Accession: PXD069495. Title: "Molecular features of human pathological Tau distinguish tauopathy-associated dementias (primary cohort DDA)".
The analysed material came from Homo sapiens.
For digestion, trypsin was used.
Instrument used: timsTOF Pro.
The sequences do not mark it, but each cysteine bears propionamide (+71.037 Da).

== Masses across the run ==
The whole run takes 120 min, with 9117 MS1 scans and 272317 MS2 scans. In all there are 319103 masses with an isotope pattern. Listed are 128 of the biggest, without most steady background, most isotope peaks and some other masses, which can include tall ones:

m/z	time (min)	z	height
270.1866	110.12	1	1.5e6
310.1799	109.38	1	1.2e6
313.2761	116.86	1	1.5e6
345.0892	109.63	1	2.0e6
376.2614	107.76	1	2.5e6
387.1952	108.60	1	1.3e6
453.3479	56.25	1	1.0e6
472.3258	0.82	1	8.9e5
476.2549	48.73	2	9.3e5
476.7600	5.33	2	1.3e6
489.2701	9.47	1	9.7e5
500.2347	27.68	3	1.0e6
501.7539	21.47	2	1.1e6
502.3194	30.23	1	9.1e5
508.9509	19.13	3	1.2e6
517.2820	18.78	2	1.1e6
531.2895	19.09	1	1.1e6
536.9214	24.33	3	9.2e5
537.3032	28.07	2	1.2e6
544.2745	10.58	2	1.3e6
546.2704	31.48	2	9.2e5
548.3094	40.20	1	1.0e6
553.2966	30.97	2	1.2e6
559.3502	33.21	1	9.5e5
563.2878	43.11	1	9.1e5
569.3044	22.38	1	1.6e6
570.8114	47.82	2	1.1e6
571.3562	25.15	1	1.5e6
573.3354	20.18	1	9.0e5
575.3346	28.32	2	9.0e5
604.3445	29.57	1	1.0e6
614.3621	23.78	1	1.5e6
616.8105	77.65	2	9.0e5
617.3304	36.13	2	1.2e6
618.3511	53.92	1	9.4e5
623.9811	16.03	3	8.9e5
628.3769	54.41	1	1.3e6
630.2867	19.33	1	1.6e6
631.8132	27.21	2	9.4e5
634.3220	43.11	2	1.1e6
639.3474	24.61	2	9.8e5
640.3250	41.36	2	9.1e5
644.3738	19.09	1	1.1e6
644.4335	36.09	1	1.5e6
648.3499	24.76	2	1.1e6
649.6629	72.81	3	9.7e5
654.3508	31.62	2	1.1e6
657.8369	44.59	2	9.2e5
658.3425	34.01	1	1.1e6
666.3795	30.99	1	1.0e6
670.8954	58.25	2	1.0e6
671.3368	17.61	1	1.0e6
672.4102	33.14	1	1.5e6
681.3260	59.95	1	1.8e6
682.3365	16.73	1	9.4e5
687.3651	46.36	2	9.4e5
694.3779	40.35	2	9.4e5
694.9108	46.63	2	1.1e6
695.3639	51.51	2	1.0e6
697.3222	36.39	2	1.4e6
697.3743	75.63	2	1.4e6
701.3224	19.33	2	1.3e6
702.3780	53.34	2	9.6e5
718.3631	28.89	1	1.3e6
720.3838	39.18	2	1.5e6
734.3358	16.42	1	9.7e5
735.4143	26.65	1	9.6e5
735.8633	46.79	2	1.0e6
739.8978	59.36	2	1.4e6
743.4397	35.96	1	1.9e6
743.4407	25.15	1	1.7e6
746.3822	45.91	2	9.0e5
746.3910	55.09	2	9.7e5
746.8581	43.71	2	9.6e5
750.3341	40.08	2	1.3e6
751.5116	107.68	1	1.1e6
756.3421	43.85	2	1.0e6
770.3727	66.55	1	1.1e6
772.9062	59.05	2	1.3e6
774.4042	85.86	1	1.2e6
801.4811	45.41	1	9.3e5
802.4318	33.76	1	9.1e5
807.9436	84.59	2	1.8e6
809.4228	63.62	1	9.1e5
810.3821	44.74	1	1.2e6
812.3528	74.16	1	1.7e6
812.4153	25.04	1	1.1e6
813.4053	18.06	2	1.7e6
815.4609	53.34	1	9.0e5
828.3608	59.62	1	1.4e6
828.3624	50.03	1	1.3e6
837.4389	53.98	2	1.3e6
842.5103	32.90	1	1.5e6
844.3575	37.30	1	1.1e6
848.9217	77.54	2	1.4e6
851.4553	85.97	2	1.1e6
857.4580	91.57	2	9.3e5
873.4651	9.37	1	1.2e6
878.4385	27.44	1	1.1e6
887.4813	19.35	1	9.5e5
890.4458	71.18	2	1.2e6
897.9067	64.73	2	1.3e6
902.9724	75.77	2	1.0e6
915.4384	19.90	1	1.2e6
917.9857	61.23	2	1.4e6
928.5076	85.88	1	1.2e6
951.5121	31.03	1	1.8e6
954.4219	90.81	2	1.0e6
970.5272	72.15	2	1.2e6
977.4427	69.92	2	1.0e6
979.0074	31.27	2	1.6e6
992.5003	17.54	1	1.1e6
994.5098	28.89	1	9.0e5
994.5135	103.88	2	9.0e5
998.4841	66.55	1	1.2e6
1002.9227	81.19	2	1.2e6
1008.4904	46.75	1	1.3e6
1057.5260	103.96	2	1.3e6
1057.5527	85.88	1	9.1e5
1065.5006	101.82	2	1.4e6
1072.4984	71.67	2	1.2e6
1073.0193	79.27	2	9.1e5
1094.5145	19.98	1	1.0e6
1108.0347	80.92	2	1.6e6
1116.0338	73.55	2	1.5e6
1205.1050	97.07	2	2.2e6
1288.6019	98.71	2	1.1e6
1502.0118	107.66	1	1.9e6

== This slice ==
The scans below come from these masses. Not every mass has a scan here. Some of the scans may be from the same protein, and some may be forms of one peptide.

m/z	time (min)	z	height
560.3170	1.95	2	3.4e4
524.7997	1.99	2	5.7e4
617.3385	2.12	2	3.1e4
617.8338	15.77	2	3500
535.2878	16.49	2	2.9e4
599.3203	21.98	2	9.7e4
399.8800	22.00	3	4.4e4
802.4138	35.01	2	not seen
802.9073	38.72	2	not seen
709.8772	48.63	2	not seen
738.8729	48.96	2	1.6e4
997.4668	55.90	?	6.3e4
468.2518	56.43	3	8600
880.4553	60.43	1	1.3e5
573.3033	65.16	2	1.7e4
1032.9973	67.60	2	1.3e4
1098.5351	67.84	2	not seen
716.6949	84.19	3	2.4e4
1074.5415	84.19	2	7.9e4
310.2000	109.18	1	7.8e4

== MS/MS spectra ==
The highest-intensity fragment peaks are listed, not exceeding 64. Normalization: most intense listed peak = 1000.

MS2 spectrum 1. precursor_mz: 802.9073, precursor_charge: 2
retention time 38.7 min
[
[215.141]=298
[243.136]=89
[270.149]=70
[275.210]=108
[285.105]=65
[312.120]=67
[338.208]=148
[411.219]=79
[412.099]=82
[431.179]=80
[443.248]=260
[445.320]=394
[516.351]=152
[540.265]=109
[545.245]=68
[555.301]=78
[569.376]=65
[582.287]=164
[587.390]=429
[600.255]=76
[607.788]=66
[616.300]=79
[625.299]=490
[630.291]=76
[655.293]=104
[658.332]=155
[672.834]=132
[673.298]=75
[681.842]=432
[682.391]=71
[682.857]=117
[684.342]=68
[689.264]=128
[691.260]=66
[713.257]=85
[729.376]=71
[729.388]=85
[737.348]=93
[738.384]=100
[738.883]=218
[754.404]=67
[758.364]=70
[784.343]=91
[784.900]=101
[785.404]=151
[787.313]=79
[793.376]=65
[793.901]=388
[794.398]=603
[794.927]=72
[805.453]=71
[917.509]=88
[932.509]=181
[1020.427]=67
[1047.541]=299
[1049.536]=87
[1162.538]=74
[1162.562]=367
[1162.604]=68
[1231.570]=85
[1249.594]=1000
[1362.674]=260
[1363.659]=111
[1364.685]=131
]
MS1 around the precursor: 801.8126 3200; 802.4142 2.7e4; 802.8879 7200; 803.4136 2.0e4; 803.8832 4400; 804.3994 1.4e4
Best match: ELLSN(deam)DESEAAGLKK [99%]
Peaks accounted for:
[
[215.141]=298 [a2]
[243.136]=89 [b2]
[270.149]=70 [none]
[275.210]=108 [y2]
[285.105]=65 [none]
[312.120]=67 [none]
[338.208]=148 [b3-H2O]
[411.219]=79 [none]
[412.099]=82 [none]
[431.179]=80 [internal LSN(deam)D]
[443.248]=260 [b4]
[445.320]=394 [y4]
[516.351]=152 [y5]
[540.265]=109 [b5-H2O]
[545.245]=68 [none]
[555.301]=78 [none]
[569.376]=65 [none]
[582.287]=164 [none]
[587.390]=429 [y6]
[600.255]=76 [none]
[607.788]=66 [none]
[616.300]=79 [y12-H2O²⁺]
[625.299]=490 [y12²⁺]
[630.291]=76 [none]
[655.293]=104 [b6-H2O]
[658.332]=155 [none]
[672.834]=132 [y13-H2O²⁺]
[673.298]=75 [b6]
[681.842]=432 [y13²⁺]
[682.391]=71 [none]
[682.857]=117 [none]
[684.342]=68 [none]
[689.264]=128 [none]
[691.260]=66 [none]
[713.257]=85 [none]
[729.376]=71 [y14-H2O²⁺]
[729.388]=85 [none]
[737.348]=93 [none]
[738.384]=100 [y14²⁺]
[738.883]=218 [none]
[754.404]=67 [none]
[758.364]=70 [none]
[784.343]=91 [b7-H2O]
[784.900]=101 [none]
[785.404]=151 [none]
[787.313]=79 [none]
[793.376]=65 [none]
[793.901]=388 [p-H2O²⁺]
[794.398]=603 [p-NH3²⁺]
[794.927]=72 [none]
[805.453]=71 [none]
[917.509]=88 [none]
[932.509]=181 [y9]
[1020.427]=67 [none]
[1047.541]=299 [y10]
[1049.536]=87 [none]
[1162.538]=74 [none]
[1162.562]=367 [y11]
[1162.604]=68 [none]
[1231.570]=85 [y12-H2O]
[1249.594]=1000 [y12]
[1362.674]=260 [y13]
[1363.659]=111 [none]
[1364.685]=131 [none]
]

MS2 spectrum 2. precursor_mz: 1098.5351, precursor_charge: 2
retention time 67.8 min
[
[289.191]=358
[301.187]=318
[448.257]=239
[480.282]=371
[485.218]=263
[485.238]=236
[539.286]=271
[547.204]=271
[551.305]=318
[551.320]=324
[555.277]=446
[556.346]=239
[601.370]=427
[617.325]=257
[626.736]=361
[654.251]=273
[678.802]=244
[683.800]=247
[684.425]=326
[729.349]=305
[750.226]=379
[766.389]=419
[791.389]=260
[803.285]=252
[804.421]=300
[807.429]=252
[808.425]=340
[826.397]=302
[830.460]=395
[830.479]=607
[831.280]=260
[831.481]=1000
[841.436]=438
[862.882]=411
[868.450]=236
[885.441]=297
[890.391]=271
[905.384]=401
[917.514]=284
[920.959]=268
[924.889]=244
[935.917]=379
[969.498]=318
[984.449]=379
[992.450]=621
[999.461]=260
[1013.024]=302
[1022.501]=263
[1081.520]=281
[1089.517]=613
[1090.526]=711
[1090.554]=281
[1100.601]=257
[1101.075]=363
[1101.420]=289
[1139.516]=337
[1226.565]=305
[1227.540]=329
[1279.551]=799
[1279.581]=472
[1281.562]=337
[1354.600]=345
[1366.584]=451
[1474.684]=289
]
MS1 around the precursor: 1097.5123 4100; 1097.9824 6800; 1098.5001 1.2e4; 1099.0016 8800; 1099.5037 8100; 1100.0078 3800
Best match: unknown

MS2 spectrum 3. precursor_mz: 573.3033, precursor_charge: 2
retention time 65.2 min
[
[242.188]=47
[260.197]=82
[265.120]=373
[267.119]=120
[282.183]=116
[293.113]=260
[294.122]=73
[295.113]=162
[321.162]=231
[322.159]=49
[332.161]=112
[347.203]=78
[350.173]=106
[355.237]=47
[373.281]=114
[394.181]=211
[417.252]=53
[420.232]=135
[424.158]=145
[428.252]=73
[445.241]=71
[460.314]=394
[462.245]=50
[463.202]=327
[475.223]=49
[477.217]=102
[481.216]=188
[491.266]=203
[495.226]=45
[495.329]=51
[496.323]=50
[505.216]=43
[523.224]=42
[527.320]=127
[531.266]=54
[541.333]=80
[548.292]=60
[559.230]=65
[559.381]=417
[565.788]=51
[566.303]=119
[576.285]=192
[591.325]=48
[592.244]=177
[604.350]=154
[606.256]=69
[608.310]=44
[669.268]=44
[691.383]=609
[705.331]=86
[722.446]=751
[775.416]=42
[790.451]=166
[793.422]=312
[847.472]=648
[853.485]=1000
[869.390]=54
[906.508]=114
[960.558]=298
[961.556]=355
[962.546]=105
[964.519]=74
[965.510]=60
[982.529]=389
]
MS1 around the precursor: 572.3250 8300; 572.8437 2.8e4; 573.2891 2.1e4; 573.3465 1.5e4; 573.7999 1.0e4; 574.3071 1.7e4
Best match: YEMYVSILK [99%]
Peaks accounted for:
[
[242.188]=47 [y2-H2O]
[260.197]=82 [y2]
[265.120]=373 [a2]
[267.119]=120 [none]
[282.183]=116 [none]
[293.113]=260 [b2]
[294.122]=73 [none]
[295.113]=162 [none]
[321.162]=231 [none]
[322.159]=49 [none]
[332.161]=112 [internal YVS-H2O]
[347.203]=78 [none]
[350.173]=106 [internal YVS]
[355.237]=47 [none]
[373.281]=114 [y3]
[394.181]=211 [internal MYV]
[417.252]=53 [none]
[420.232]=135 [none]
[424.158]=145 [b3]
[428.252]=73 [none]
[445.241]=71 [none]
[460.314]=394 [y4]
[462.245]=50 [none]
[463.202]=327 [none]
[475.223]=49 [none]
[477.217]=102 [none]
[481.216]=188 [none]
[491.266]=203 [none]
[495.226]=45 [none]
[495.329]=51 [none]
[496.323]=50 [none]
[505.216]=43 [none]
[523.224]=42 [internal EMYV]
[527.320]=127 [none]
[531.266]=54 [none]
[541.333]=80 [none]
[548.292]=60 [none]
[559.230]=65 [none]
[559.381]=417 [y5]
[565.788]=51 [none]
[566.303]=119 [none]
[576.285]=192 [none]
[591.325]=48 [none]
[592.244]=177 [none]
[604.350]=154 [none]
[606.256]=69 [none]
[608.310]=44 [none]
[669.268]=44 [none]
[691.383]=609 [none]
[705.331]=86 [none]
[722.446]=751 [y6]
[775.416]=42 [none]
[790.451]=166 [none]
[793.422]=312 [none]
[847.472]=648 [none]
[853.485]=1000 [y7]
[869.390]=54 [none]
[906.508]=114 [none]
[960.558]=298 [none]
[961.556]=355 [none]
[962.546]=105 [none]
[964.519]=74 [y8-H2O]
[965.510]=60 [y8-NH3]
[982.529]=389 [y8]
]

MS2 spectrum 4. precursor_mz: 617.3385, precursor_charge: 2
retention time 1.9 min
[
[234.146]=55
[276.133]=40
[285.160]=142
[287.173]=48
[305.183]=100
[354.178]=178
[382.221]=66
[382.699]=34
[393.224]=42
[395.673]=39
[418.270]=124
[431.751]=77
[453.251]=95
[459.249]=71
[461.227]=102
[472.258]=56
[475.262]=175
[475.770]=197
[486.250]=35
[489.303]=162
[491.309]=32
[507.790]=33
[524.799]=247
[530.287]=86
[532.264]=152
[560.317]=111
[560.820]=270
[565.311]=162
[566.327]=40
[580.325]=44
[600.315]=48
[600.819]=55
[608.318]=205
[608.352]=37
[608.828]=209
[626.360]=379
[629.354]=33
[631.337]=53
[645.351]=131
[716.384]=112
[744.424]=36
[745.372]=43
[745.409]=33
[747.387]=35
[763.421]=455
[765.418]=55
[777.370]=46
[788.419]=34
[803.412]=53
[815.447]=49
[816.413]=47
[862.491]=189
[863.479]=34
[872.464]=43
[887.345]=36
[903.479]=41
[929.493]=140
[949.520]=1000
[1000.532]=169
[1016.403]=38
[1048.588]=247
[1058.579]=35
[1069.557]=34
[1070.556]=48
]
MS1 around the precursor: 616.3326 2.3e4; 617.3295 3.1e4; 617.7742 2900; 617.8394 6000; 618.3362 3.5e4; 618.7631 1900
Best match: NAVSVHHALASK [99%]
Peaks accounted for:
[
[234.146]=55 [y2]
[276.133]=40 [none]
[285.160]=142 [b3]
[287.173]=48 [y3-H2O]
[305.183]=100 [y3]
[354.178]=178 [b4-H2O]
[382.221]=66 [y7²⁺]
[382.699]=34 [none]
[393.224]=42 [internal HALA]
[395.673]=39 [none]
[418.270]=124 [y4]
[431.751]=77 [y8²⁺]
[453.251]=95 [b5-H2O]
[459.249]=71 [internal HHAL]
[461.227]=102 [internal SVHH]
[472.258]=56 [none]
[475.262]=175 [y9²⁺]
[475.770]=197 [none]
[486.250]=35 [none]
[489.303]=162 [y5]
[491.309]=32 [none]
[507.790]=33 [none]
[524.799]=247 [y10²⁺]
[530.287]=86 [none]
[532.264]=152 [none]
[560.317]=111 [y11²⁺]
[560.820]=270 [none]
[565.311]=162 [none]
[566.327]=40 [none]
[580.325]=44 [a6]
[600.315]=48 [none]
[600.819]=55 [none]
[608.318]=205 [b6]
[608.352]=37 [y6-H2O]
[608.828]=209 [p-NH3²⁺]
[626.360]=379 [y6]
[629.354]=33 [none]
[631.337]=53 [none]
[645.351]=131 [none]
[716.384]=112 [none]
[744.424]=36 [none]
[745.372]=43 [b7]
[745.409]=33 [y7-H2O]
[747.387]=35 [none]
[763.421]=455 [y7]
[765.418]=55 [none]
[777.370]=46 [none]
[788.419]=34 [a8]
[803.412]=53 [none]
[815.447]=49 [none]
[816.413]=47 [b8]
[862.491]=189 [y8]
[863.479]=34 [none]
[872.464]=43 [none]
[887.345]=36 [none]
[903.479]=41 [none]
[929.493]=140 [b9]
[949.520]=1000 [y9]
[1000.532]=169 [b10]
[1016.403]=38 [none]
[1048.588]=247 [y10]
[1058.579]=35 [none]
[1069.557]=34 [b11-H2O]
[1070.556]=48 [b11-NH3]
]

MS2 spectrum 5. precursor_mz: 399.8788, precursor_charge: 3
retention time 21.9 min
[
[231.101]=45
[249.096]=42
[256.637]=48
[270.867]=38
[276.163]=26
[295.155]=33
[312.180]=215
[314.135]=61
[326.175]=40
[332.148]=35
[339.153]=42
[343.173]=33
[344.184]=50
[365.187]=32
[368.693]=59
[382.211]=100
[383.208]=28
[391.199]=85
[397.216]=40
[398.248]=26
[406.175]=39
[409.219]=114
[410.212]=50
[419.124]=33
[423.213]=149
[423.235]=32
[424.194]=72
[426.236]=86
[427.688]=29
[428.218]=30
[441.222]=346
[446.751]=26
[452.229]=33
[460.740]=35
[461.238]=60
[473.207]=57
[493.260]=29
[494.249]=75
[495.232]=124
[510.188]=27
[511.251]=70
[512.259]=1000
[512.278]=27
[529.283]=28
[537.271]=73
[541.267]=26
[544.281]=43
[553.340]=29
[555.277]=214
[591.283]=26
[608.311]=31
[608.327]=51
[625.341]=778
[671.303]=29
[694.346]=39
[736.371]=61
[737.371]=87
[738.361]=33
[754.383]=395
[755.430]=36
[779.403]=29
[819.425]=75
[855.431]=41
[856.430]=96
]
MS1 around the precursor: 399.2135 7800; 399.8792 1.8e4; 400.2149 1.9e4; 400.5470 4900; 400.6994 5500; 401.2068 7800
Best match: QITTELAEHR [99%]
Peaks accounted for:
[
[231.101]=45 [none]
[249.096]=42 [none]
[256.637]=48 [y4²⁺]
[270.867]=38 [none]
[276.163]=26 [none]
[295.155]=33 [y2-NH3]
[312.180]=215 [y2]
[314.135]=61 [internal TTE-H2O]
[326.175]=40 [b3-NH3]
[332.148]=35 [internal TTE]
[339.153]=42 [none]
[343.173]=33 [none]
[344.184]=50 [internal TEL]
[365.187]=32 [none]
[368.693]=59 [y6-H2O²⁺]
[382.211]=100 [none]
[383.208]=28 [none]
[391.199]=85 [none]
[397.216]=40 [none]
[398.248]=26 [none]
[406.175]=39 [none]
[409.219]=114 [none]
[410.212]=50 [none]
[419.124]=33 [none]
[423.213]=149 [y3-H2O]
[423.235]=32 [none]
[424.194]=72 [y3-NH3]
[426.236]=86 [b4-H2O]
[427.688]=29 [none]
[428.218]=30 [y7²⁺]
[441.222]=346 [y3]
[446.751]=26 [none]
[452.229]=33 [none]
[460.740]=35 [none]
[461.238]=60 [none]
[473.207]=57 [none]
[493.260]=29 [none]
[494.249]=75 [y4-H2O]
[495.232]=124 [y4-NH3]
[510.188]=27 [none]
[511.251]=70 [none]
[512.259]=1000 [y4]
[512.278]=27 [none]
[529.283]=28 [none]
[537.271]=73 [none]
[541.267]=26 [none]
[544.281]=43 [none]
[553.340]=29 [none]
[555.277]=214 [b5-H2O]
[591.283]=26 [none]
[608.311]=31 [y5-NH3]
[608.327]=51 [none]
[625.341]=778 [y5]
[671.303]=29 [none]
[694.346]=39 [none]
[736.371]=61 [y6-H2O]
[737.371]=87 [y6-NH3]
[738.361]=33 [none]
[754.383]=395 [y6]
[755.430]=36 [none]
[779.403]=29 [none]
[819.425]=75 [none]
[855.431]=41 [y7]
[856.430]=96 [none]
]

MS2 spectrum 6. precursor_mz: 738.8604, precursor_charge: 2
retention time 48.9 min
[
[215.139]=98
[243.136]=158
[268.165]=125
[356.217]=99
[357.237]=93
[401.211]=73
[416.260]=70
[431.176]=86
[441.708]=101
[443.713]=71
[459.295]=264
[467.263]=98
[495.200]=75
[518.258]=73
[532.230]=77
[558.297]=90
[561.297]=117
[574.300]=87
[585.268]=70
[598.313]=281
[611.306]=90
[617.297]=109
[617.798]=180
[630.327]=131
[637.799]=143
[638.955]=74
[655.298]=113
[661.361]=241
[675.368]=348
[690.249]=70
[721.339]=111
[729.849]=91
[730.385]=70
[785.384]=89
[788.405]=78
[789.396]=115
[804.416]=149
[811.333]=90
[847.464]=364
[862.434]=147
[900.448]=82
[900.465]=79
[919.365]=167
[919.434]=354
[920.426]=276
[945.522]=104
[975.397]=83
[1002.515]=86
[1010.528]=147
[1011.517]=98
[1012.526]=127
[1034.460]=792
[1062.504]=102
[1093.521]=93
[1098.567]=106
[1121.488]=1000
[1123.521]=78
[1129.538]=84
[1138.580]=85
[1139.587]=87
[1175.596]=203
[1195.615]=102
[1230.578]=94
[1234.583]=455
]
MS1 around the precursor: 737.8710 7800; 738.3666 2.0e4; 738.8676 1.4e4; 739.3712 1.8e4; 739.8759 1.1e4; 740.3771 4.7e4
Compared with scan 1, this peptide measures about 128.09 Da lighter. Recurring here: that scan's b2. Shifted by that mass: scan 1's y6 to 459.295 (y5 here), y9 to 804.416 (y8 here), y10 to 919.434 (y9 here), y11 to 1034.460 (y10 here), y12 to 1121.488 (y11 here).
Best match: ELLSN(deam)DESEAAGLK [98%]
Peaks accounted for:
[
[215.139]=98 [a2]
[243.136]=158 [b2]
[268.165]=125 [none]
[356.217]=99 [b3]
[357.237]=93 [none]
[401.211]=73 [none]
[416.260]=70 [none]
[431.176]=86 [internal LSN(deam)D]
[441.708]=101 [none]
[443.713]=71 [none]
[459.295]=264 [y5]
[467.263]=98 [none]
[495.200]=75 [none]
[518.258]=73 [none]
[532.230]=77 [none]
[558.297]=90 [none]
[561.297]=117 [none]
[574.300]=87 [none]
[585.268]=70 [none]
[598.313]=281 [none]
[611.306]=90 [none]
[617.297]=109 [none]
[617.798]=180 [y12²⁺]
[630.327]=131 [none]
[637.799]=143 [none]
[638.955]=74 [none]
[655.298]=113 [b6-H2O]
[661.361]=241 [none]
[675.368]=348 [y7]
[690.249]=70 [none]
[721.339]=111 [none]
[729.849]=91 [p-H2O²⁺]
[730.385]=70 [none]
[785.384]=89 [none]
[788.405]=78 [none]
[789.396]=115 [none]
[804.416]=149 [y8]
[811.333]=90 [none]
[847.464]=364 [none]
[862.434]=147 [none]
[900.448]=82 [none]
[900.465]=79 [none]
[919.365]=167 [none]
[919.434]=354 [y9]
[920.426]=276 [none]
[945.522]=104 [none]
[975.397]=83 [none]
[1002.515]=86 [none]
[1010.528]=147 [none]
[1011.517]=98 [none]
[1012.526]=127 [none]
[1034.460]=792 [y10]
[1062.504]=102 [none]
[1093.521]=93 [none]
[1098.567]=106 [none]
[1121.488]=1000 [y11]
[1123.521]=78 [none]
[1129.538]=84 [none]
[1138.580]=85 [none]
[1139.587]=87 [none]
[1175.596]=203 [none]
[1195.615]=102 [none]
[1230.578]=94 [none]
[1234.583]=455 [y12]
]

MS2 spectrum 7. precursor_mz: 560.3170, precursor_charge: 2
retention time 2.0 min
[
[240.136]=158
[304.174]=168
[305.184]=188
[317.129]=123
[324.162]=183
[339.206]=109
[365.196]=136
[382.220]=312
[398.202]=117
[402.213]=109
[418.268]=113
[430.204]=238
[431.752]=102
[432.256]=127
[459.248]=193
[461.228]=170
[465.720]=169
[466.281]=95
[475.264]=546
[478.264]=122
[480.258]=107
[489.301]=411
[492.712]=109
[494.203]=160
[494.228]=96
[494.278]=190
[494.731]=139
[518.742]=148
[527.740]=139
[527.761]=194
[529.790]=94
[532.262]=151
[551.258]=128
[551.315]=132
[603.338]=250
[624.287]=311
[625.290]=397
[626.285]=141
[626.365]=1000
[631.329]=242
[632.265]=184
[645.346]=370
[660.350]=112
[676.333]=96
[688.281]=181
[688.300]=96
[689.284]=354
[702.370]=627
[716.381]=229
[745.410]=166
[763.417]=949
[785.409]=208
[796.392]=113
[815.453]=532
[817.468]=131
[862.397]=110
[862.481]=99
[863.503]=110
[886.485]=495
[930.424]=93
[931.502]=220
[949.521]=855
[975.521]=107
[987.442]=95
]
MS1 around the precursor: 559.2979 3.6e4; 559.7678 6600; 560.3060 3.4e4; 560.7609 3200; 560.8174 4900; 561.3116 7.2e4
Against scan 4, this peptide measures about 114.04 Da lighter. Recurring here: scan 4's y5, y6, y7, y7²⁺, y8, y8²⁺, y9 and y9²⁺. Shifted by that mass: scan 4's b6 to 494.278 (b5 here), b7 to 631.329 (b6 here), b8 to 702.370 (b7 here), b9 to 815.453 (b8 here), b10 to 886.485 (b9 here).
Best match: AVSVHHALASK [99%]
Peaks accounted for:
[
[240.136]=158 [b3-H2O]
[304.174]=168 [none]
[305.184]=188 [y3]
[317.129]=123 [none]
[324.162]=183 [none]
[339.206]=109 [b4-H2O]
[365.196]=136 [none]
[382.220]=312 [y7²⁺]
[398.202]=117 [none]
[402.213]=109 [none]
[418.268]=113 [y4]
[430.204]=238 [none]
[431.752]=102 [y8²⁺]
[432.256]=127 [none]
[459.248]=193 [internal HHAL]
[461.228]=170 [internal SVHH]
[465.720]=169 [none]
[466.281]=95 [none]
[475.264]=546 [y9²⁺]
[478.264]=122 [b10-H2O²⁺]
[480.258]=107 [none]
[489.301]=411 [y5]
[492.712]=109 [none]
[494.203]=160 [none]
[494.228]=96 [none]
[494.278]=190 [b5]
[494.731]=139 [none]
[518.742]=148 [none]
[527.740]=139 [none]
[527.761]=194 [none]
[529.790]=94 [none]
[532.262]=151 [none]
[551.258]=128 [none]
[551.315]=132 [p-H2O²⁺]
[603.338]=250 [a6]
[624.287]=311 [none]
[625.290]=397 [none]
[626.285]=141 [none]
[626.365]=1000 [y6]
[631.329]=242 [b6]
[632.265]=184 [none]
[645.346]=370 [none]
[660.350]=112 [none]
[676.333]=96 [none]
[688.281]=181 [none]
[688.300]=96 [none]
[689.284]=354 [none]
[702.370]=627 [b7]
[716.381]=229 [none]
[745.410]=166 [y7-H2O]
[763.417]=949 [y7]
[785.409]=208 [none]
[796.392]=113 [none]
[815.453]=532 [b8]
[817.468]=131 [none]
[862.397]=110 [none]
[862.481]=99 [y8]
[863.503]=110 [none]
[886.485]=495 [b9]
[930.424]=93 [none]
[931.502]=220 [y9-H2O]
[949.521]=855 [y9]
[975.521]=107 [none]
[987.442]=95 [none]
]

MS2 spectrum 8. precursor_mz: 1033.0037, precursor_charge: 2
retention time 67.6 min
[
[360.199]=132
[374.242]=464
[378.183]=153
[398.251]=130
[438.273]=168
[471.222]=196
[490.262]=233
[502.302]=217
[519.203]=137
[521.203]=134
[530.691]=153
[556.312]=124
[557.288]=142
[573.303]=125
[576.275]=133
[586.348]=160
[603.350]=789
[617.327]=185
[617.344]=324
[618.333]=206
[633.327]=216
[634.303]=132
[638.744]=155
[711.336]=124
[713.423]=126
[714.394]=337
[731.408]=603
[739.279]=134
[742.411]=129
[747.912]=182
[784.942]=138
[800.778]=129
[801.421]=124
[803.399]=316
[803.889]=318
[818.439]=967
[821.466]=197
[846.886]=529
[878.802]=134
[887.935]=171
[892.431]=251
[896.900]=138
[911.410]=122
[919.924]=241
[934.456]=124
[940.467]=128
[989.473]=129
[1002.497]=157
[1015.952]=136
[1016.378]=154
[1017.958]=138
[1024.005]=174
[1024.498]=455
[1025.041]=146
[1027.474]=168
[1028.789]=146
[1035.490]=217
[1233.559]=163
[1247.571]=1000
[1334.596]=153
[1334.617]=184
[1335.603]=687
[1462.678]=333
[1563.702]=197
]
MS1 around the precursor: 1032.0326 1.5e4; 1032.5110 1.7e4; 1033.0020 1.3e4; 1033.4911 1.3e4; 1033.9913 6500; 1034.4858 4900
Best match: LLFQTQSPEEM(ox)QGWINK [98%]
Peaks accounted for:
[
[360.199]=132 [none]
[374.242]=464 [b3]
[378.183]=153 [none]
[398.251]=130 [none]
[438.273]=168 [none]
[471.222]=196 [none]
[490.262]=233 [internal LFQT]
[502.302]=217 [b4]
[519.203]=137 [internal M(ox)QGW]
[521.203]=134 [none]
[530.691]=153 [none]
[556.312]=124 [none]
[557.288]=142 [none]
[573.303]=125 [none]
[576.275]=133 [none]
[586.348]=160 [none]
[603.350]=789 [b5]
[617.327]=185 [none]
[617.344]=324 [y5]
[618.333]=206 [none]
[633.327]=216 [none]
[634.303]=132 [none]
[638.744]=155 [none]
[711.336]=124 [none]
[713.423]=126 [none]
[714.394]=337 [none]
[731.408]=603 [b6]
[739.279]=134 [none]
[742.411]=129 [none]
[747.912]=182 [none]
[784.942]=138 [none]
[800.778]=129 [none]
[801.421]=124 [b7-NH3]
[803.399]=316 [none]
[803.889]=318 [none]
[818.439]=967 [b7]
[821.466]=197 [none]
[846.886]=529 [none]
[878.802]=134 [none]
[887.935]=171 [none]
[892.431]=251 [y7]
[896.900]=138 [none]
[911.410]=122 [y15-NH3²⁺]
[919.924]=241 [y15²⁺]
[934.456]=124 [none]
[940.467]=128 [none]
[989.473]=129 [none]
[1002.497]=157 [none]
[1015.952]=136 [none]
[1016.378]=154 [none]
[1017.958]=138 [none]
[1024.005]=174 [p-H2O²⁺]
[1024.498]=455 [p-NH3²⁺]
[1025.041]=146 [none]
[1027.474]=168 [none]
[1028.789]=146 [none]
[1035.490]=217 [none]
[1233.559]=163 [none]
[1247.571]=1000 [y10]
[1334.596]=153 [y11]
[1334.617]=184 [none]
[1335.603]=687 [none]
[1462.678]=333 [y12]
[1563.702]=197 [y13]
]

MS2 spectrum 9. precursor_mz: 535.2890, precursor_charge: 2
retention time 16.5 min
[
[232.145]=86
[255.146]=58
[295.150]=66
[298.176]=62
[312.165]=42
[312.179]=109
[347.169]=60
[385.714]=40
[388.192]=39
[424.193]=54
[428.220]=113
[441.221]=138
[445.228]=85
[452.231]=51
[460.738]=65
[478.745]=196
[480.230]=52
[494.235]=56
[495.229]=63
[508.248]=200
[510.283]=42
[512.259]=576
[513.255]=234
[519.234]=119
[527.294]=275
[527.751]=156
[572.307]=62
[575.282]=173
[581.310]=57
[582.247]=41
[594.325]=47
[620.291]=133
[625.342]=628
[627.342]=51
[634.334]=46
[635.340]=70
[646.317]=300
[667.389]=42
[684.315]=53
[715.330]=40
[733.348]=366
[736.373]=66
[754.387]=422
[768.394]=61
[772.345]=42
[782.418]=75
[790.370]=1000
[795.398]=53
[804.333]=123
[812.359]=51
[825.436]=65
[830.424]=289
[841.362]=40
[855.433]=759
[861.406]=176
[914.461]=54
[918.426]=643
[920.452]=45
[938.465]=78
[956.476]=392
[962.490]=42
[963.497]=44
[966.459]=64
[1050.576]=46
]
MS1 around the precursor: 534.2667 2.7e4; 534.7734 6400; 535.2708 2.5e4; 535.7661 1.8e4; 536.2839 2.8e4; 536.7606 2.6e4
Against scan 5, the neutral mass is about 128.05 Da lighter. Recurring here: that scan's y2, y3, y4, y5, y6, y7 and y7²⁺.
Best match: ITTELAEHR [99%]
Peaks accounted for:
[
[232.145]=86 [none]
[255.146]=58 [none]
[295.150]=66 [y2-NH3]
[298.176]=62 [b3-H2O]
[312.165]=42 [none]
[312.179]=109 [y2]
[347.169]=60 [none]
[385.714]=40 [none]
[388.192]=39 [none]
[424.193]=54 [y3-NH3]
[428.220]=113 [y7²⁺]
[441.221]=138 [y3]
[445.228]=85 [b4]
[452.231]=51 [none]
[460.738]=65 [none]
[478.745]=196 [y8²⁺]
[480.230]=52 [none]
[494.235]=56 [none]
[495.229]=63 [y4-NH3]
[508.248]=200 [none]
[510.283]=42 [none]
[512.259]=576 [y4]
[513.255]=234 [none]
[519.234]=119 [none]
[527.294]=275 [none]
[527.751]=156 [none]
[572.307]=62 [none]
[575.282]=173 [none]
[581.310]=57 [none]
[582.247]=41 [none]
[594.325]=47 [none]
[620.291]=133 [none]
[625.342]=628 [y5]
[627.342]=51 [none]
[634.334]=46 [none]
[635.340]=70 [none]
[646.317]=300 [none]
[667.389]=42 [none]
[684.315]=53 [none]
[715.330]=40 [none]
[733.348]=366 [none]
[736.373]=66 [y6-H2O]
[754.387]=422 [y6]
[768.394]=61 [none]
[772.345]=42 [none]
[782.418]=75 [none]
[790.370]=1000 [none]
[795.398]=53 [none]
[804.333]=123 [none]
[812.359]=51 [none]
[825.436]=65 [none]
[830.424]=289 [none]
[841.362]=40 [none]
[855.433]=759 [y7]
[861.406]=176 [none]
[914.461]=54 [none]
[918.426]=643 [none]
[920.452]=45 [none]
[938.465]=78 [y8-H2O]
[956.476]=392 [y8]
[962.490]=42 [none]
[963.497]=44 [none]
[966.459]=64 [none]
[1050.576]=46 [none]
]

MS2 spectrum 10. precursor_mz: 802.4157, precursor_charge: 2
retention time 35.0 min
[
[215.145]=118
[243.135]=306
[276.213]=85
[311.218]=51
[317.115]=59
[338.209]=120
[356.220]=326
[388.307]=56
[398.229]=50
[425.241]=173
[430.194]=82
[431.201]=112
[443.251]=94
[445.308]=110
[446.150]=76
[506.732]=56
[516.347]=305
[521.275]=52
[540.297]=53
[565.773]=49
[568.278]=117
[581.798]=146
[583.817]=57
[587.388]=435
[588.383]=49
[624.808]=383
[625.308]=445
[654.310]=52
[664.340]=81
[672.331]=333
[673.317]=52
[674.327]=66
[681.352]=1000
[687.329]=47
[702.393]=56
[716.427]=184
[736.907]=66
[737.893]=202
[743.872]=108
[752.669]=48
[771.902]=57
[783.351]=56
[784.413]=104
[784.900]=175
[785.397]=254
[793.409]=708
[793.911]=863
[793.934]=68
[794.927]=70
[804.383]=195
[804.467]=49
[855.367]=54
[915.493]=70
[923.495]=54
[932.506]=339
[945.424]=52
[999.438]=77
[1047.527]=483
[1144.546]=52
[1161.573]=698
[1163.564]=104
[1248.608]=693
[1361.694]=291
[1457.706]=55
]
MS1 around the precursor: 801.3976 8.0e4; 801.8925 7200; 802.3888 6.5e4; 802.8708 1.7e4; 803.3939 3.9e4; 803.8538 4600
Compared with scan 1, this peptide measures about 0.98 Da lighter. Shared peaks include scan 1's b2, b4, y5, y6, y9 and y10. Shifted by that mass, divided by the ion's charge: that scan's b6 to 672.331, y11 to 1161.573, y12 to 1248.608, y12²⁺ to 624.808, y13 to 1361.694.
Best match: ELLSNDESEAAGLKK [99%]
Peaks accounted for:
[
[215.145]=118 [none]
[243.135]=306 [b2]
[276.213]=85 [none]
[311.218]=51 [none]
[317.115]=59 [none]
[338.209]=120 [b3-H2O]
[356.220]=326 [b3]
[388.307]=56 [none]
[398.229]=50 [none]
[425.241]=173 [b4-H2O]
[430.194]=82 [internal LSND]
[431.201]=112 [none]
[443.251]=94 [b4]
[445.308]=110 [y4]
[446.150]=76 [internal SNDE]
[506.732]=56 [none]
[516.347]=305 [y5]
[521.275]=52 [none]
[540.297]=53 [none]
[565.773]=49 [none]
[568.278]=117 [none]
[581.798]=146 [none]
[583.817]=57 [none]
[587.388]=435 [y6]
[588.383]=49 [none]
[624.808]=383 [y12²⁺]
[625.308]=445 [y12²⁺ isotope]
[654.310]=52 [b6-H2O]
[664.340]=81 [none]
[672.331]=333 [b6]
[673.317]=52 [none]
[674.327]=66 [none]
[681.352]=1000 [y13²⁺]
[687.329]=47 [none]
[702.393]=56 [none]
[716.427]=184 [y7]
[736.907]=66 [none]
[737.893]=202 [y14²⁺]
[743.872]=108 [none]
[752.669]=48 [none]
[771.902]=57 [none]
[783.351]=56 [b7-H2O]
[784.413]=104 [none]
[784.900]=175 [none]
[785.397]=254 [none]
[793.409]=708 [p-H2O²⁺]
[793.911]=863 [p-NH3²⁺]
[793.934]=68 [none]
[794.927]=70 [none]
[804.383]=195 [none]
[804.467]=49 [none]
[855.367]=54 [none]
[915.493]=70 [y9-NH3]
[923.495]=54 [none]
[932.506]=339 [y9]
[945.424]=52 [none]
[999.438]=77 [b9-H2O]
[1047.527]=483 [y10]
[1144.546]=52 [y11-NH3]
[1161.573]=698 [y11]
[1163.564]=104 [none]
[1248.608]=693 [y12]
[1361.694]=291 [y13]
[1457.706]=55 [b14]
]

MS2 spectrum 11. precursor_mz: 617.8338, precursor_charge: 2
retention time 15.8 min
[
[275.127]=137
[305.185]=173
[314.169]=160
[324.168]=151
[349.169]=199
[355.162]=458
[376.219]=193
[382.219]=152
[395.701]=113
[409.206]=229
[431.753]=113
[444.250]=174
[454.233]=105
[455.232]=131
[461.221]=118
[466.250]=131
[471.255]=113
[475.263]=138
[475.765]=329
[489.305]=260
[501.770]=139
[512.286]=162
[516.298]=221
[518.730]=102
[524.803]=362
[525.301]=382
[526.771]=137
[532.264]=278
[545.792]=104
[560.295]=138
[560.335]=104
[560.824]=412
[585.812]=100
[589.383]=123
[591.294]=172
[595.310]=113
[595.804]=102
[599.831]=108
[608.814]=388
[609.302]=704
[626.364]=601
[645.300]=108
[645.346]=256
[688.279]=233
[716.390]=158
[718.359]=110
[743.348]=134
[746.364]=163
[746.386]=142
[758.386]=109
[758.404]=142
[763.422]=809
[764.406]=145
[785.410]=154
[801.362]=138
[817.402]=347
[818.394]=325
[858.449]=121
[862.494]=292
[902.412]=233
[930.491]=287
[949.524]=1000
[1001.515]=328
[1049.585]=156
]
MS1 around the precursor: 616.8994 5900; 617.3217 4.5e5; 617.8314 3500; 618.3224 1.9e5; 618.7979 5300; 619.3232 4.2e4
Compared with scan 4, this peptide measures about 0.99 Da heavier. The peaks in common include that scan's y6, y7, y7²⁺, y8, y8²⁺, y9, y9²⁺ and y10²⁺. Moved by the same mass: that scan's b6 to 609.302, b7 to 746.364, b8 to 817.402, b9 to 930.491, b10 to 1001.515.
Best match: N(deam)AVSVHHALASK [98%]
Peaks accounted for:
[
[275.127]=137 [internal HH]
[305.185]=173 [y3]
[314.169]=160 [none]
[324.168]=151 [internal SVH]
[349.169]=199 [none]
[355.162]=458 [b4-H2O]
[376.219]=193 [none]
[382.219]=152 [y7²⁺]
[395.701]=113 [none]
[409.206]=229 [b8²⁺]
[431.753]=113 [y8²⁺]
[444.250]=174 [none]
[454.233]=105 [b5-H2O]
[455.232]=131 [none]
[461.221]=118 [none]
[466.250]=131 [none]
[471.255]=113 [none]
[475.263]=138 [y9²⁺]
[475.765]=329 [none]
[489.305]=260 [y5]
[501.770]=139 [none]
[512.286]=162 [none]
[516.298]=221 [y10-NH3²⁺]
[518.730]=102 [none]
[524.803]=362 [y10²⁺]
[525.301]=382 [y10²⁺ isotope]
[526.771]=137 [none]
[532.264]=278 [none]
[545.792]=104 [none]
[560.295]=138 [none]
[560.335]=104 [none]
[560.824]=412 [none]
[585.812]=100 [none]
[589.383]=123 [none]
[591.294]=172 [b6-H2O]
[595.310]=113 [none]
[595.804]=102 [none]
[599.831]=108 [none]
[608.814]=388 [p-H2O²⁺]
[609.302]=704 [b6]
[626.364]=601 [y6]
[645.300]=108 [none]
[645.346]=256 [none]
[688.279]=233 [none]
[716.390]=158 [none]
[718.359]=110 [none]
[743.348]=134 [none]
[746.364]=163 [b7]
[746.386]=142 [y7-NH3]
[758.386]=109 [none]
[758.404]=142 [none]
[763.422]=809 [y7]
[764.406]=145 [none]
[785.410]=154 [none]
[801.362]=138 [none]
[817.402]=347 [b8]
[818.394]=325 [none]
[858.449]=121 [none]
[862.494]=292 [y8]
[902.412]=233 [none]
[930.491]=287 [b9]
[949.524]=1000 [y9]
[1001.515]=328 [b10]
[1049.585]=156 [none]
]

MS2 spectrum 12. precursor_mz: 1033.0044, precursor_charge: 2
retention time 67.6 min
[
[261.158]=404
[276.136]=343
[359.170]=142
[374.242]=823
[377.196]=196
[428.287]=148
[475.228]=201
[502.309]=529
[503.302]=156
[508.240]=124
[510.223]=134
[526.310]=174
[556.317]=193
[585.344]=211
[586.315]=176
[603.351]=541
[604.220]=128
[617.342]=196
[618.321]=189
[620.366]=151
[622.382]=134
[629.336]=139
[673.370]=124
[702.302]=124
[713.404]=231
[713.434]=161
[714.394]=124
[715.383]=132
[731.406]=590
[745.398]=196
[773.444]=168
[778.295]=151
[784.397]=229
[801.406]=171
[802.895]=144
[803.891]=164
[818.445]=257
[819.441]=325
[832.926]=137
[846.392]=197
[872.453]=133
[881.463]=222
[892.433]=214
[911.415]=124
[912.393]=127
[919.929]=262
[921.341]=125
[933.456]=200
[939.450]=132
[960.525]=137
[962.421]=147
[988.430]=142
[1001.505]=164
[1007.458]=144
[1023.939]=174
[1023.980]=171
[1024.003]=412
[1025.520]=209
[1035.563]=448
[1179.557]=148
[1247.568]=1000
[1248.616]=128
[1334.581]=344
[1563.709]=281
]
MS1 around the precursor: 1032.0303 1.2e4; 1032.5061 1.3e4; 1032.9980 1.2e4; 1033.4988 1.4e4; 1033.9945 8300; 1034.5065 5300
The same precursor as scan 8 and at about the same time. The peaks in common include that scan's b6, b7, y5, y7, y10, y11, y13 and y15²⁺.
Best match: LLFQTQSPEEM(ox)QGWINK [99%]
Peaks accounted for:
[
[261.158]=404 [y2]
[276.136]=343 [internal FQ]
[359.170]=142 [none]
[374.242]=823 [b3]
[377.196]=196 [none]
[428.287]=148 [none]
[475.228]=201 [none]
[502.309]=529 [b4]
[503.302]=156 [none]
[508.240]=124 [none]
[510.223]=134 [none]
[526.310]=174 [none]
[556.317]=193 [none]
[585.344]=211 [b5-H2O]
[586.315]=176 [b5-NH3]
[603.351]=541 [b5]
[604.220]=128 [none]
[617.342]=196 [y5]
[618.321]=189 [none]
[620.366]=151 [none]
[622.382]=134 [none]
[629.336]=139 [none]
[673.370]=124 [none]
[702.302]=124 [none]
[713.404]=231 [b6-H2O]
[713.434]=161 [none]
[714.394]=124 [b6-NH3]
[715.383]=132 [none]
[731.406]=590 [b6]
[745.398]=196 [y6]
[773.444]=168 [none]
[778.295]=151 [none]
[784.397]=229 [none]
[801.406]=171 [b7-NH3]
[802.895]=144 [none]
[803.891]=164 [none]
[818.445]=257 [b7]
[819.441]=325 [none]
[832.926]=137 [none]
[846.392]=197 [y14²⁺]
[872.453]=133 [none]
[881.463]=222 [none]
[892.433]=214 [y7]
[911.415]=124 [y15-NH3²⁺]
[912.393]=127 [none]
[919.929]=262 [y15²⁺]
[921.341]=125 [none]
[933.456]=200 [none]
[939.450]=132 [none]
[960.525]=137 [none]
[962.421]=147 [none]
[988.430]=142 [none]
[1001.505]=164 [none]
[1007.458]=144 [none]
[1023.939]=174 [none]
[1023.980]=171 [none]
[1024.003]=412 [p-H2O²⁺]
[1025.520]=209 [none]
[1035.563]=448 [none]
[1179.557]=148 [none]
[1247.568]=1000 [y10]
[1248.616]=128 [none]
[1334.581]=344 [y11]
[1563.709]=281 [y13]
]

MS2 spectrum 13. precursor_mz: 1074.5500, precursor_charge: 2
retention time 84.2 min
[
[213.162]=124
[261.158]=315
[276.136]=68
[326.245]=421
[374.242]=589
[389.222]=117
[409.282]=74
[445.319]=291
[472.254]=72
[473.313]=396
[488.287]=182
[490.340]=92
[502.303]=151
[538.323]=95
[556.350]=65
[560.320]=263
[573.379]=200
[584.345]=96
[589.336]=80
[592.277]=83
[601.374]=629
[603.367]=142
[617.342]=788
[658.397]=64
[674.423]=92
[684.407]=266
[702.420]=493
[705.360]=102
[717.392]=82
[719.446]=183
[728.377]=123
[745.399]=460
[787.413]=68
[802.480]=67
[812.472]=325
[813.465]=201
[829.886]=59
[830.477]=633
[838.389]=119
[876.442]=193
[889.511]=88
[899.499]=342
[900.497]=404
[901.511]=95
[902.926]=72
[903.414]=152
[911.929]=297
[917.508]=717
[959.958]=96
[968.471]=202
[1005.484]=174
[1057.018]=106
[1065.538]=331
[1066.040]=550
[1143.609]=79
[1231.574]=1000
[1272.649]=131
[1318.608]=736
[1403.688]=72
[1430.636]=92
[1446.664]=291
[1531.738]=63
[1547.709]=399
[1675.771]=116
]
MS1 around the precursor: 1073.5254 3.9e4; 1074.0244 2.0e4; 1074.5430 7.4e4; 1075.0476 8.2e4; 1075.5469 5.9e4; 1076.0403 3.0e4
Relative to scan 12, the neutral mass is about 83.09 Da heavier. The peaks in common include that scan's y2, y5 and y6.
Best match: VLLFQTQSPEEMQGWINK [99%]
Peaks accounted for:
[
[213.162]=124 [b2]
[261.158]=315 [y2]
[276.136]=68 [internal FQ]
[326.245]=421 [b3]
[374.242]=589 [y3]
[389.222]=117 [internal LFQ]
[409.282]=74 [none]
[445.319]=291 [a4]
[472.254]=72 [none]
[473.313]=396 [b4]
[488.287]=182 [none]
[490.340]=92 [none]
[502.303]=151 [internal LLFQ]
[538.323]=95 [none]
[556.350]=65 [none]
[560.320]=263 [y4]
[573.379]=200 [a5]
[584.345]=96 [b5-NH3]
[589.336]=80 [none]
[592.277]=83 [none]
[601.374]=629 [b5]
[603.367]=142 [none]
[617.342]=788 [y5]
[658.397]=64 [none]
[674.423]=92 [a6]
[684.407]=266 [b6-H2O]
[702.420]=493 [b6]
[705.360]=102 [none]
[717.392]=82 [none]
[719.446]=183 [none]
[728.377]=123 [y6-NH3]
[745.399]=460 [y6]
[787.413]=68 [none]
[802.480]=67 [a7]
[812.472]=325 [b7-H2O]
[813.465]=201 [b7-NH3]
[829.886]=59 [y14-NH3²⁺]
[830.477]=633 [b7]
[838.389]=119 [y14²⁺]
[876.442]=193 [y7]
[889.511]=88 [a8]
[899.499]=342 [b8-H2O]
[900.497]=404 [b8-NH3]
[901.511]=95 [none]
[902.926]=72 [y15-H2O²⁺]
[903.414]=152 [y15-NH3²⁺]
[911.929]=297 [y15²⁺]
[917.508]=717 [b8]
[959.958]=96 [y16-NH3²⁺]
[968.471]=202 [y16²⁺]
[1005.484]=174 [y8]
[1057.018]=106 [none]
[1065.538]=331 [p-H2O²⁺]
[1066.040]=550 [p-NH3²⁺]
[1143.609]=79 [b10]
[1231.574]=1000 [y10]
[1272.649]=131 [b11]
[1318.608]=736 [y11]
[1403.688]=72 [b12]
[1430.636]=92 [none]
[1446.664]=291 [y12]
[1531.738]=63 [b13]
[1547.709]=399 [y13]
[1675.771]=116 [y14]
]

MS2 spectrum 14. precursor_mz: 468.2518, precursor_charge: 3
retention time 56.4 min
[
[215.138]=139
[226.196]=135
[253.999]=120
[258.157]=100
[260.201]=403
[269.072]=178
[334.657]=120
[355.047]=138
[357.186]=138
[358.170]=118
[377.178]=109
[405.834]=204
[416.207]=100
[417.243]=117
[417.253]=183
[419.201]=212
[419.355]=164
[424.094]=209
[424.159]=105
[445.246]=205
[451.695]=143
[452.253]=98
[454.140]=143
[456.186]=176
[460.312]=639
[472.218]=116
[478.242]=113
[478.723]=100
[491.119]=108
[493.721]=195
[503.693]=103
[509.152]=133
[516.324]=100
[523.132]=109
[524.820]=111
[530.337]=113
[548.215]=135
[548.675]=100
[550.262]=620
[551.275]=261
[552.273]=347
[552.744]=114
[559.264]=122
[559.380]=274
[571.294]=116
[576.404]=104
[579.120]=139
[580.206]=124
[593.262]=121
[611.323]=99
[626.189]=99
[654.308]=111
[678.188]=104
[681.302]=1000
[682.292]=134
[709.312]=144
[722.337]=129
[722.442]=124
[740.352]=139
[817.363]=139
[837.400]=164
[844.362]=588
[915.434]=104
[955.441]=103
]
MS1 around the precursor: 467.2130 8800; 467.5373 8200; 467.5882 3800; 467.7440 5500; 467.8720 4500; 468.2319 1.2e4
Against scan 3, this peptide measures about 257.14 Da heavier. The peaks in common include that scan's y4, y5 and y6. Shifted by that mass: scan 3's b2 to 550.262 (b4 here), b3 to 681.302 (b5 here).
Best match: TRYEMYVSILK [99%]
Peaks accounted for:
[
[215.138]=139 [none]
[226.196]=135 [none]
[253.999]=120 [none]
[258.157]=100 [b2]
[260.201]=403 [none]
[269.072]=178 [none]
[334.657]=120 [none]
[355.047]=138 [none]
[357.186]=138 [none]
[358.170]=118 [none]
[377.178]=109 [none]
[405.834]=204 [none]
[416.207]=100 [none]
[417.243]=117 [none]
[417.253]=183 [none]
[419.201]=212 [none]
[419.355]=164 [none]
[424.094]=209 [none]
[424.159]=105 [none]
[445.246]=205 [none]
[451.695]=143 [none]
[452.253]=98 [none]
[454.140]=143 [none]
[456.186]=176 [none]
[460.312]=639 [y4]
[472.218]=116 [b7²⁺]
[478.242]=113 [none]
[478.723]=100 [none]
[491.119]=108 [none]
[493.721]=195 [none]
[503.693]=103 [none]
[509.152]=133 [none]
[516.324]=100 [none]
[523.132]=109 [none]
[524.820]=111 [none]
[530.337]=113 [none]
[548.215]=135 [none]
[548.675]=100 [none]
[550.262]=620 [b4]
[551.275]=261 [none]
[552.273]=347 [none]
[552.744]=114 [none]
[559.264]=122 [none]
[559.380]=274 [y5]
[571.294]=116 [none]
[576.404]=104 [none]
[579.120]=139 [none]
[580.206]=124 [none]
[593.262]=121 [none]
[611.323]=99 [none]
[626.189]=99 [none]
[654.308]=111 [none]
[678.188]=104 [none]
[681.302]=1000 [b5]
[682.292]=134 [none]
[709.312]=144 [none]
[722.337]=129 [none]
[722.442]=124 [y6]
[740.352]=139 [none]
[817.363]=139 [none]
[837.400]=164 [none]
[844.362]=588 [b6]
[915.434]=104 [none]
[955.441]=103 [none]
]

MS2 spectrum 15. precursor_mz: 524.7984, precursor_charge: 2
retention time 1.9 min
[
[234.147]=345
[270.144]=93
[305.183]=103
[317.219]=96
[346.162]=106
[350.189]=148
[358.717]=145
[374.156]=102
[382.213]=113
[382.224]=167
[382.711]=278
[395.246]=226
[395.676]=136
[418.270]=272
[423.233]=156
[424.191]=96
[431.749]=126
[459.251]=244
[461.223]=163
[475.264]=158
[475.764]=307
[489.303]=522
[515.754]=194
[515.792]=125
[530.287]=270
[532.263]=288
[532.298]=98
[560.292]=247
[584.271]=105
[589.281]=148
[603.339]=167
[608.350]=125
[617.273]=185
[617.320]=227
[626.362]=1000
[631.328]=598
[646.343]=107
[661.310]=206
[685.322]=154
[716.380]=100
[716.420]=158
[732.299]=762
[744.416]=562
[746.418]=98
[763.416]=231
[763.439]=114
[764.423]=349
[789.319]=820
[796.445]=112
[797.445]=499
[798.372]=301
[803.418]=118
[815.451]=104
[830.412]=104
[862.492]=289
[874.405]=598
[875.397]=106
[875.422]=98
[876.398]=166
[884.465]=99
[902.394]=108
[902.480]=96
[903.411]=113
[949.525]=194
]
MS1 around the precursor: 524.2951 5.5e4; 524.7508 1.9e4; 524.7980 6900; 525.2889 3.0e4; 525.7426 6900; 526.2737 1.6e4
Compared with scan 7, this peptide measures about 71.04 Da lighter. Shared peaks include scan 7's y5, y6, y7, y7²⁺, y8, y8²⁺, y9 and y9²⁺. Moved by the same mass: scan 7's b5 to 423.233 (b4 here), b6 to 560.292 (b5 here), b7 to 631.328 (b6 here), b8 to 744.416 (b7 here), b9 to 815.451 (b8 here).
Best match: VSVHHALASK [99%]
Peaks accounted for:
[
[234.147]=345 [y2]
[270.144]=93 [none]
[305.183]=103 [y3]
[317.219]=96 [none]
[346.162]=106 [internal HHA]
[350.189]=148 [none]
[358.717]=145 [none]
[374.156]=102 [none]
[382.213]=113 [y7²⁺]
[382.224]=167 [none]
[382.711]=278 [none]
[395.246]=226 [none]
[395.676]=136 [none]
[418.270]=272 [y4]
[423.233]=156 [b4]
[424.191]=96 [none]
[431.749]=126 [y8²⁺]
[459.251]=244 [none]
[461.223]=163 [internal SVHH]
[475.264]=158 [y9²⁺]
[475.764]=307 [none]
[489.303]=522 [y5]
[515.754]=194 [none]
[515.792]=125 [p-H2O²⁺]
[530.287]=270 [none]
[532.263]=288 [none]
[532.298]=98 [a5]
[560.292]=247 [b5]
[584.271]=105 [none]
[589.281]=148 [none]
[603.339]=167 [a6]
[608.350]=125 [y6-H2O]
[617.273]=185 [none]
[617.320]=227 [none]
[626.362]=1000 [y6]
[631.328]=598 [b6]
[646.343]=107 [none]
[661.310]=206 [none]
[685.322]=154 [none]
[716.380]=100 [none]
[716.420]=158 [a7]
[732.299]=762 [none]
[744.416]=562 [b7]
[746.418]=98 [none]
[763.416]=231 [y7]
[763.439]=114 [none]
[764.423]=349 [none]
[789.319]=820 [none]
[796.445]=112 [none]
[797.445]=499 [b8-H2O]
[798.372]=301 [none]
[803.418]=118 [none]
[815.451]=104 [b8]
[830.412]=104 [none]
[862.492]=289 [y8]
[874.405]=598 [none]
[875.397]=106 [none]
[875.422]=98 [none]
[876.398]=166 [none]
[884.465]=99 [b9-H2O]
[902.394]=108 [none]
[902.480]=96 [b9]
[903.411]=113 [none]
[949.525]=194 [y9]
]

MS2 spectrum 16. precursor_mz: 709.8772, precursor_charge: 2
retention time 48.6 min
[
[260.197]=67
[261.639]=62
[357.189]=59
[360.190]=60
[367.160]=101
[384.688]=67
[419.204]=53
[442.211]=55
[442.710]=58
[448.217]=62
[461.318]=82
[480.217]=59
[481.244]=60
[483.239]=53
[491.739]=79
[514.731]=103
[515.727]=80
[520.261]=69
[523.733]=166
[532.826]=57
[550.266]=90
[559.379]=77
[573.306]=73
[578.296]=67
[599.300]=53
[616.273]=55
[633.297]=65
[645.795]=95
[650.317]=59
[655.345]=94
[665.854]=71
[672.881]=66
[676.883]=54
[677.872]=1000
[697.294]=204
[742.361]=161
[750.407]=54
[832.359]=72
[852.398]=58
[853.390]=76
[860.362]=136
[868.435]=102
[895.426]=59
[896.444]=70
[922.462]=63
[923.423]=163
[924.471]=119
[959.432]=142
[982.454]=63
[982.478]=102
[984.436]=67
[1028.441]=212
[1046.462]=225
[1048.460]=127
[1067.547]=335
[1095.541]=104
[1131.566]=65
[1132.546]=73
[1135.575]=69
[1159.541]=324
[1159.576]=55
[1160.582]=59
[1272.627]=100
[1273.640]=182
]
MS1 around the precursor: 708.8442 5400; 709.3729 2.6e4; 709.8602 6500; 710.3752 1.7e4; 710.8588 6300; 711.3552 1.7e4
Against scan 14, the neutral mass is about 16.01 Da heavier. Recurring here: that scan's b4 and y5. Moved by the same mass, divided by the ion's charge: scan 14's b5 to 697.294, b6 to 860.362, b7²⁺ to 480.217.
Best match: TRYEM(ox)YVSILK [99%]
Peaks accounted for:
[
[260.197]=67 [y2]
[261.639]=62 [none]
[357.189]=59 [none]
[360.190]=60 [none]
[367.160]=101 [none]
[384.688]=67 [none]
[419.204]=53 [none]
[442.211]=55 [none]
[442.710]=58 [none]
[448.217]=62 [none]
[461.318]=82 [none]
[480.217]=59 [b7²⁺]
[481.244]=60 [none]
[483.239]=53 [none]
[491.739]=79 [none]
[514.731]=103 [b8-H2O²⁺]
[515.727]=80 [none]
[520.261]=69 [none]
[523.733]=166 [b8²⁺]
[532.826]=57 [none]
[550.266]=90 [b4]
[559.379]=77 [y5]
[573.306]=73 [none]
[578.296]=67 [none]
[599.300]=53 [none]
[616.273]=55 [none]
[633.297]=65 [b5-CH4SO]
[645.795]=95 [none]
[650.317]=59 [none]
[655.345]=94 [none]
[665.854]=71 [none]
[672.881]=66 [none]
[676.883]=54 [none]
[677.872]=1000 [p-CH4SO²⁺]
[697.294]=204 [b5]
[742.361]=161 [none]
[750.407]=54 [none]
[832.359]=72 [a6]
[852.398]=58 [none]
[853.390]=76 [none]
[860.362]=136 [b6]
[868.435]=102 [none]
[895.426]=59 [b7-CH4SO]
[896.444]=70 [none]
[922.462]=63 [none]
[923.423]=163 [none]
[924.471]=119 [none]
[959.432]=142 [b7]
[982.454]=63 [none]
[982.478]=102 [none]
[984.436]=67 [none]
[1028.441]=212 [b8-H2O]
[1046.462]=225 [b8]
[1048.460]=127 [none]
[1067.547]=335 [none]
[1095.541]=104 [b9-CH4SO]
[1131.566]=65 [none]
[1132.546]=73 [none]
[1135.575]=69 [none]
[1159.541]=324 [b9]
[1159.576]=55 [none]
[1160.582]=59 [none]
[1272.627]=100 [b10]
[1273.640]=182 [none]
]

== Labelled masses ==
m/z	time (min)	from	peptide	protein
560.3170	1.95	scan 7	AVSVHHALASK	PSD3
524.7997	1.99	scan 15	VSVHHALASK	PSD3
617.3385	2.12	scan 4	NAVSVHHALASK	PSD3
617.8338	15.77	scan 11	N(deam)AVSVHHALASK	PSD3
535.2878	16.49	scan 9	ITTELAEHR	PSD3
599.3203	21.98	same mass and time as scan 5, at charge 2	QITTELAEHR	PSD3
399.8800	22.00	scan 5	QITTELAEHR	PSD3
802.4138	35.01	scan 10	ELLSNDESEAAGLKK	PSD3
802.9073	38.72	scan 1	ELLSN(deam)DESEAAGLKK	PSD3
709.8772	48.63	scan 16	TRYEM(ox)YVSILK	PSD3
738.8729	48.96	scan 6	ELLSN(deam)DESEAAGLK	PSD3
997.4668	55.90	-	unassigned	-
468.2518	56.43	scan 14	TRYEMYVSILK	PSD3
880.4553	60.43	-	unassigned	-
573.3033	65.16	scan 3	YEMYVSILK	PSD3
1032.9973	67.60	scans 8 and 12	LLFQTQSPEEM(ox)QGWINK	PSD3
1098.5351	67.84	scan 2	unassigned	-
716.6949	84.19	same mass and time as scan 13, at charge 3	VLLFQTQSPEEMQGWINK	PSD3
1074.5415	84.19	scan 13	VLLFQTQSPEEMQGWINK	PSD3
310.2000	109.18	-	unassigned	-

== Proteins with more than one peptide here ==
- Scans 1, 3, 4, 5, 6, 7, 8, 9, 10, 11, 12, 13, 14, 15 and 16: 11 peptides of PH and SEC7 domain-containing protein 3 (PSD3, Q9NYI0). These scans cover residues 844-855, 875-892, 942-951, 979-989 and 994-1008 of its 1048 residues.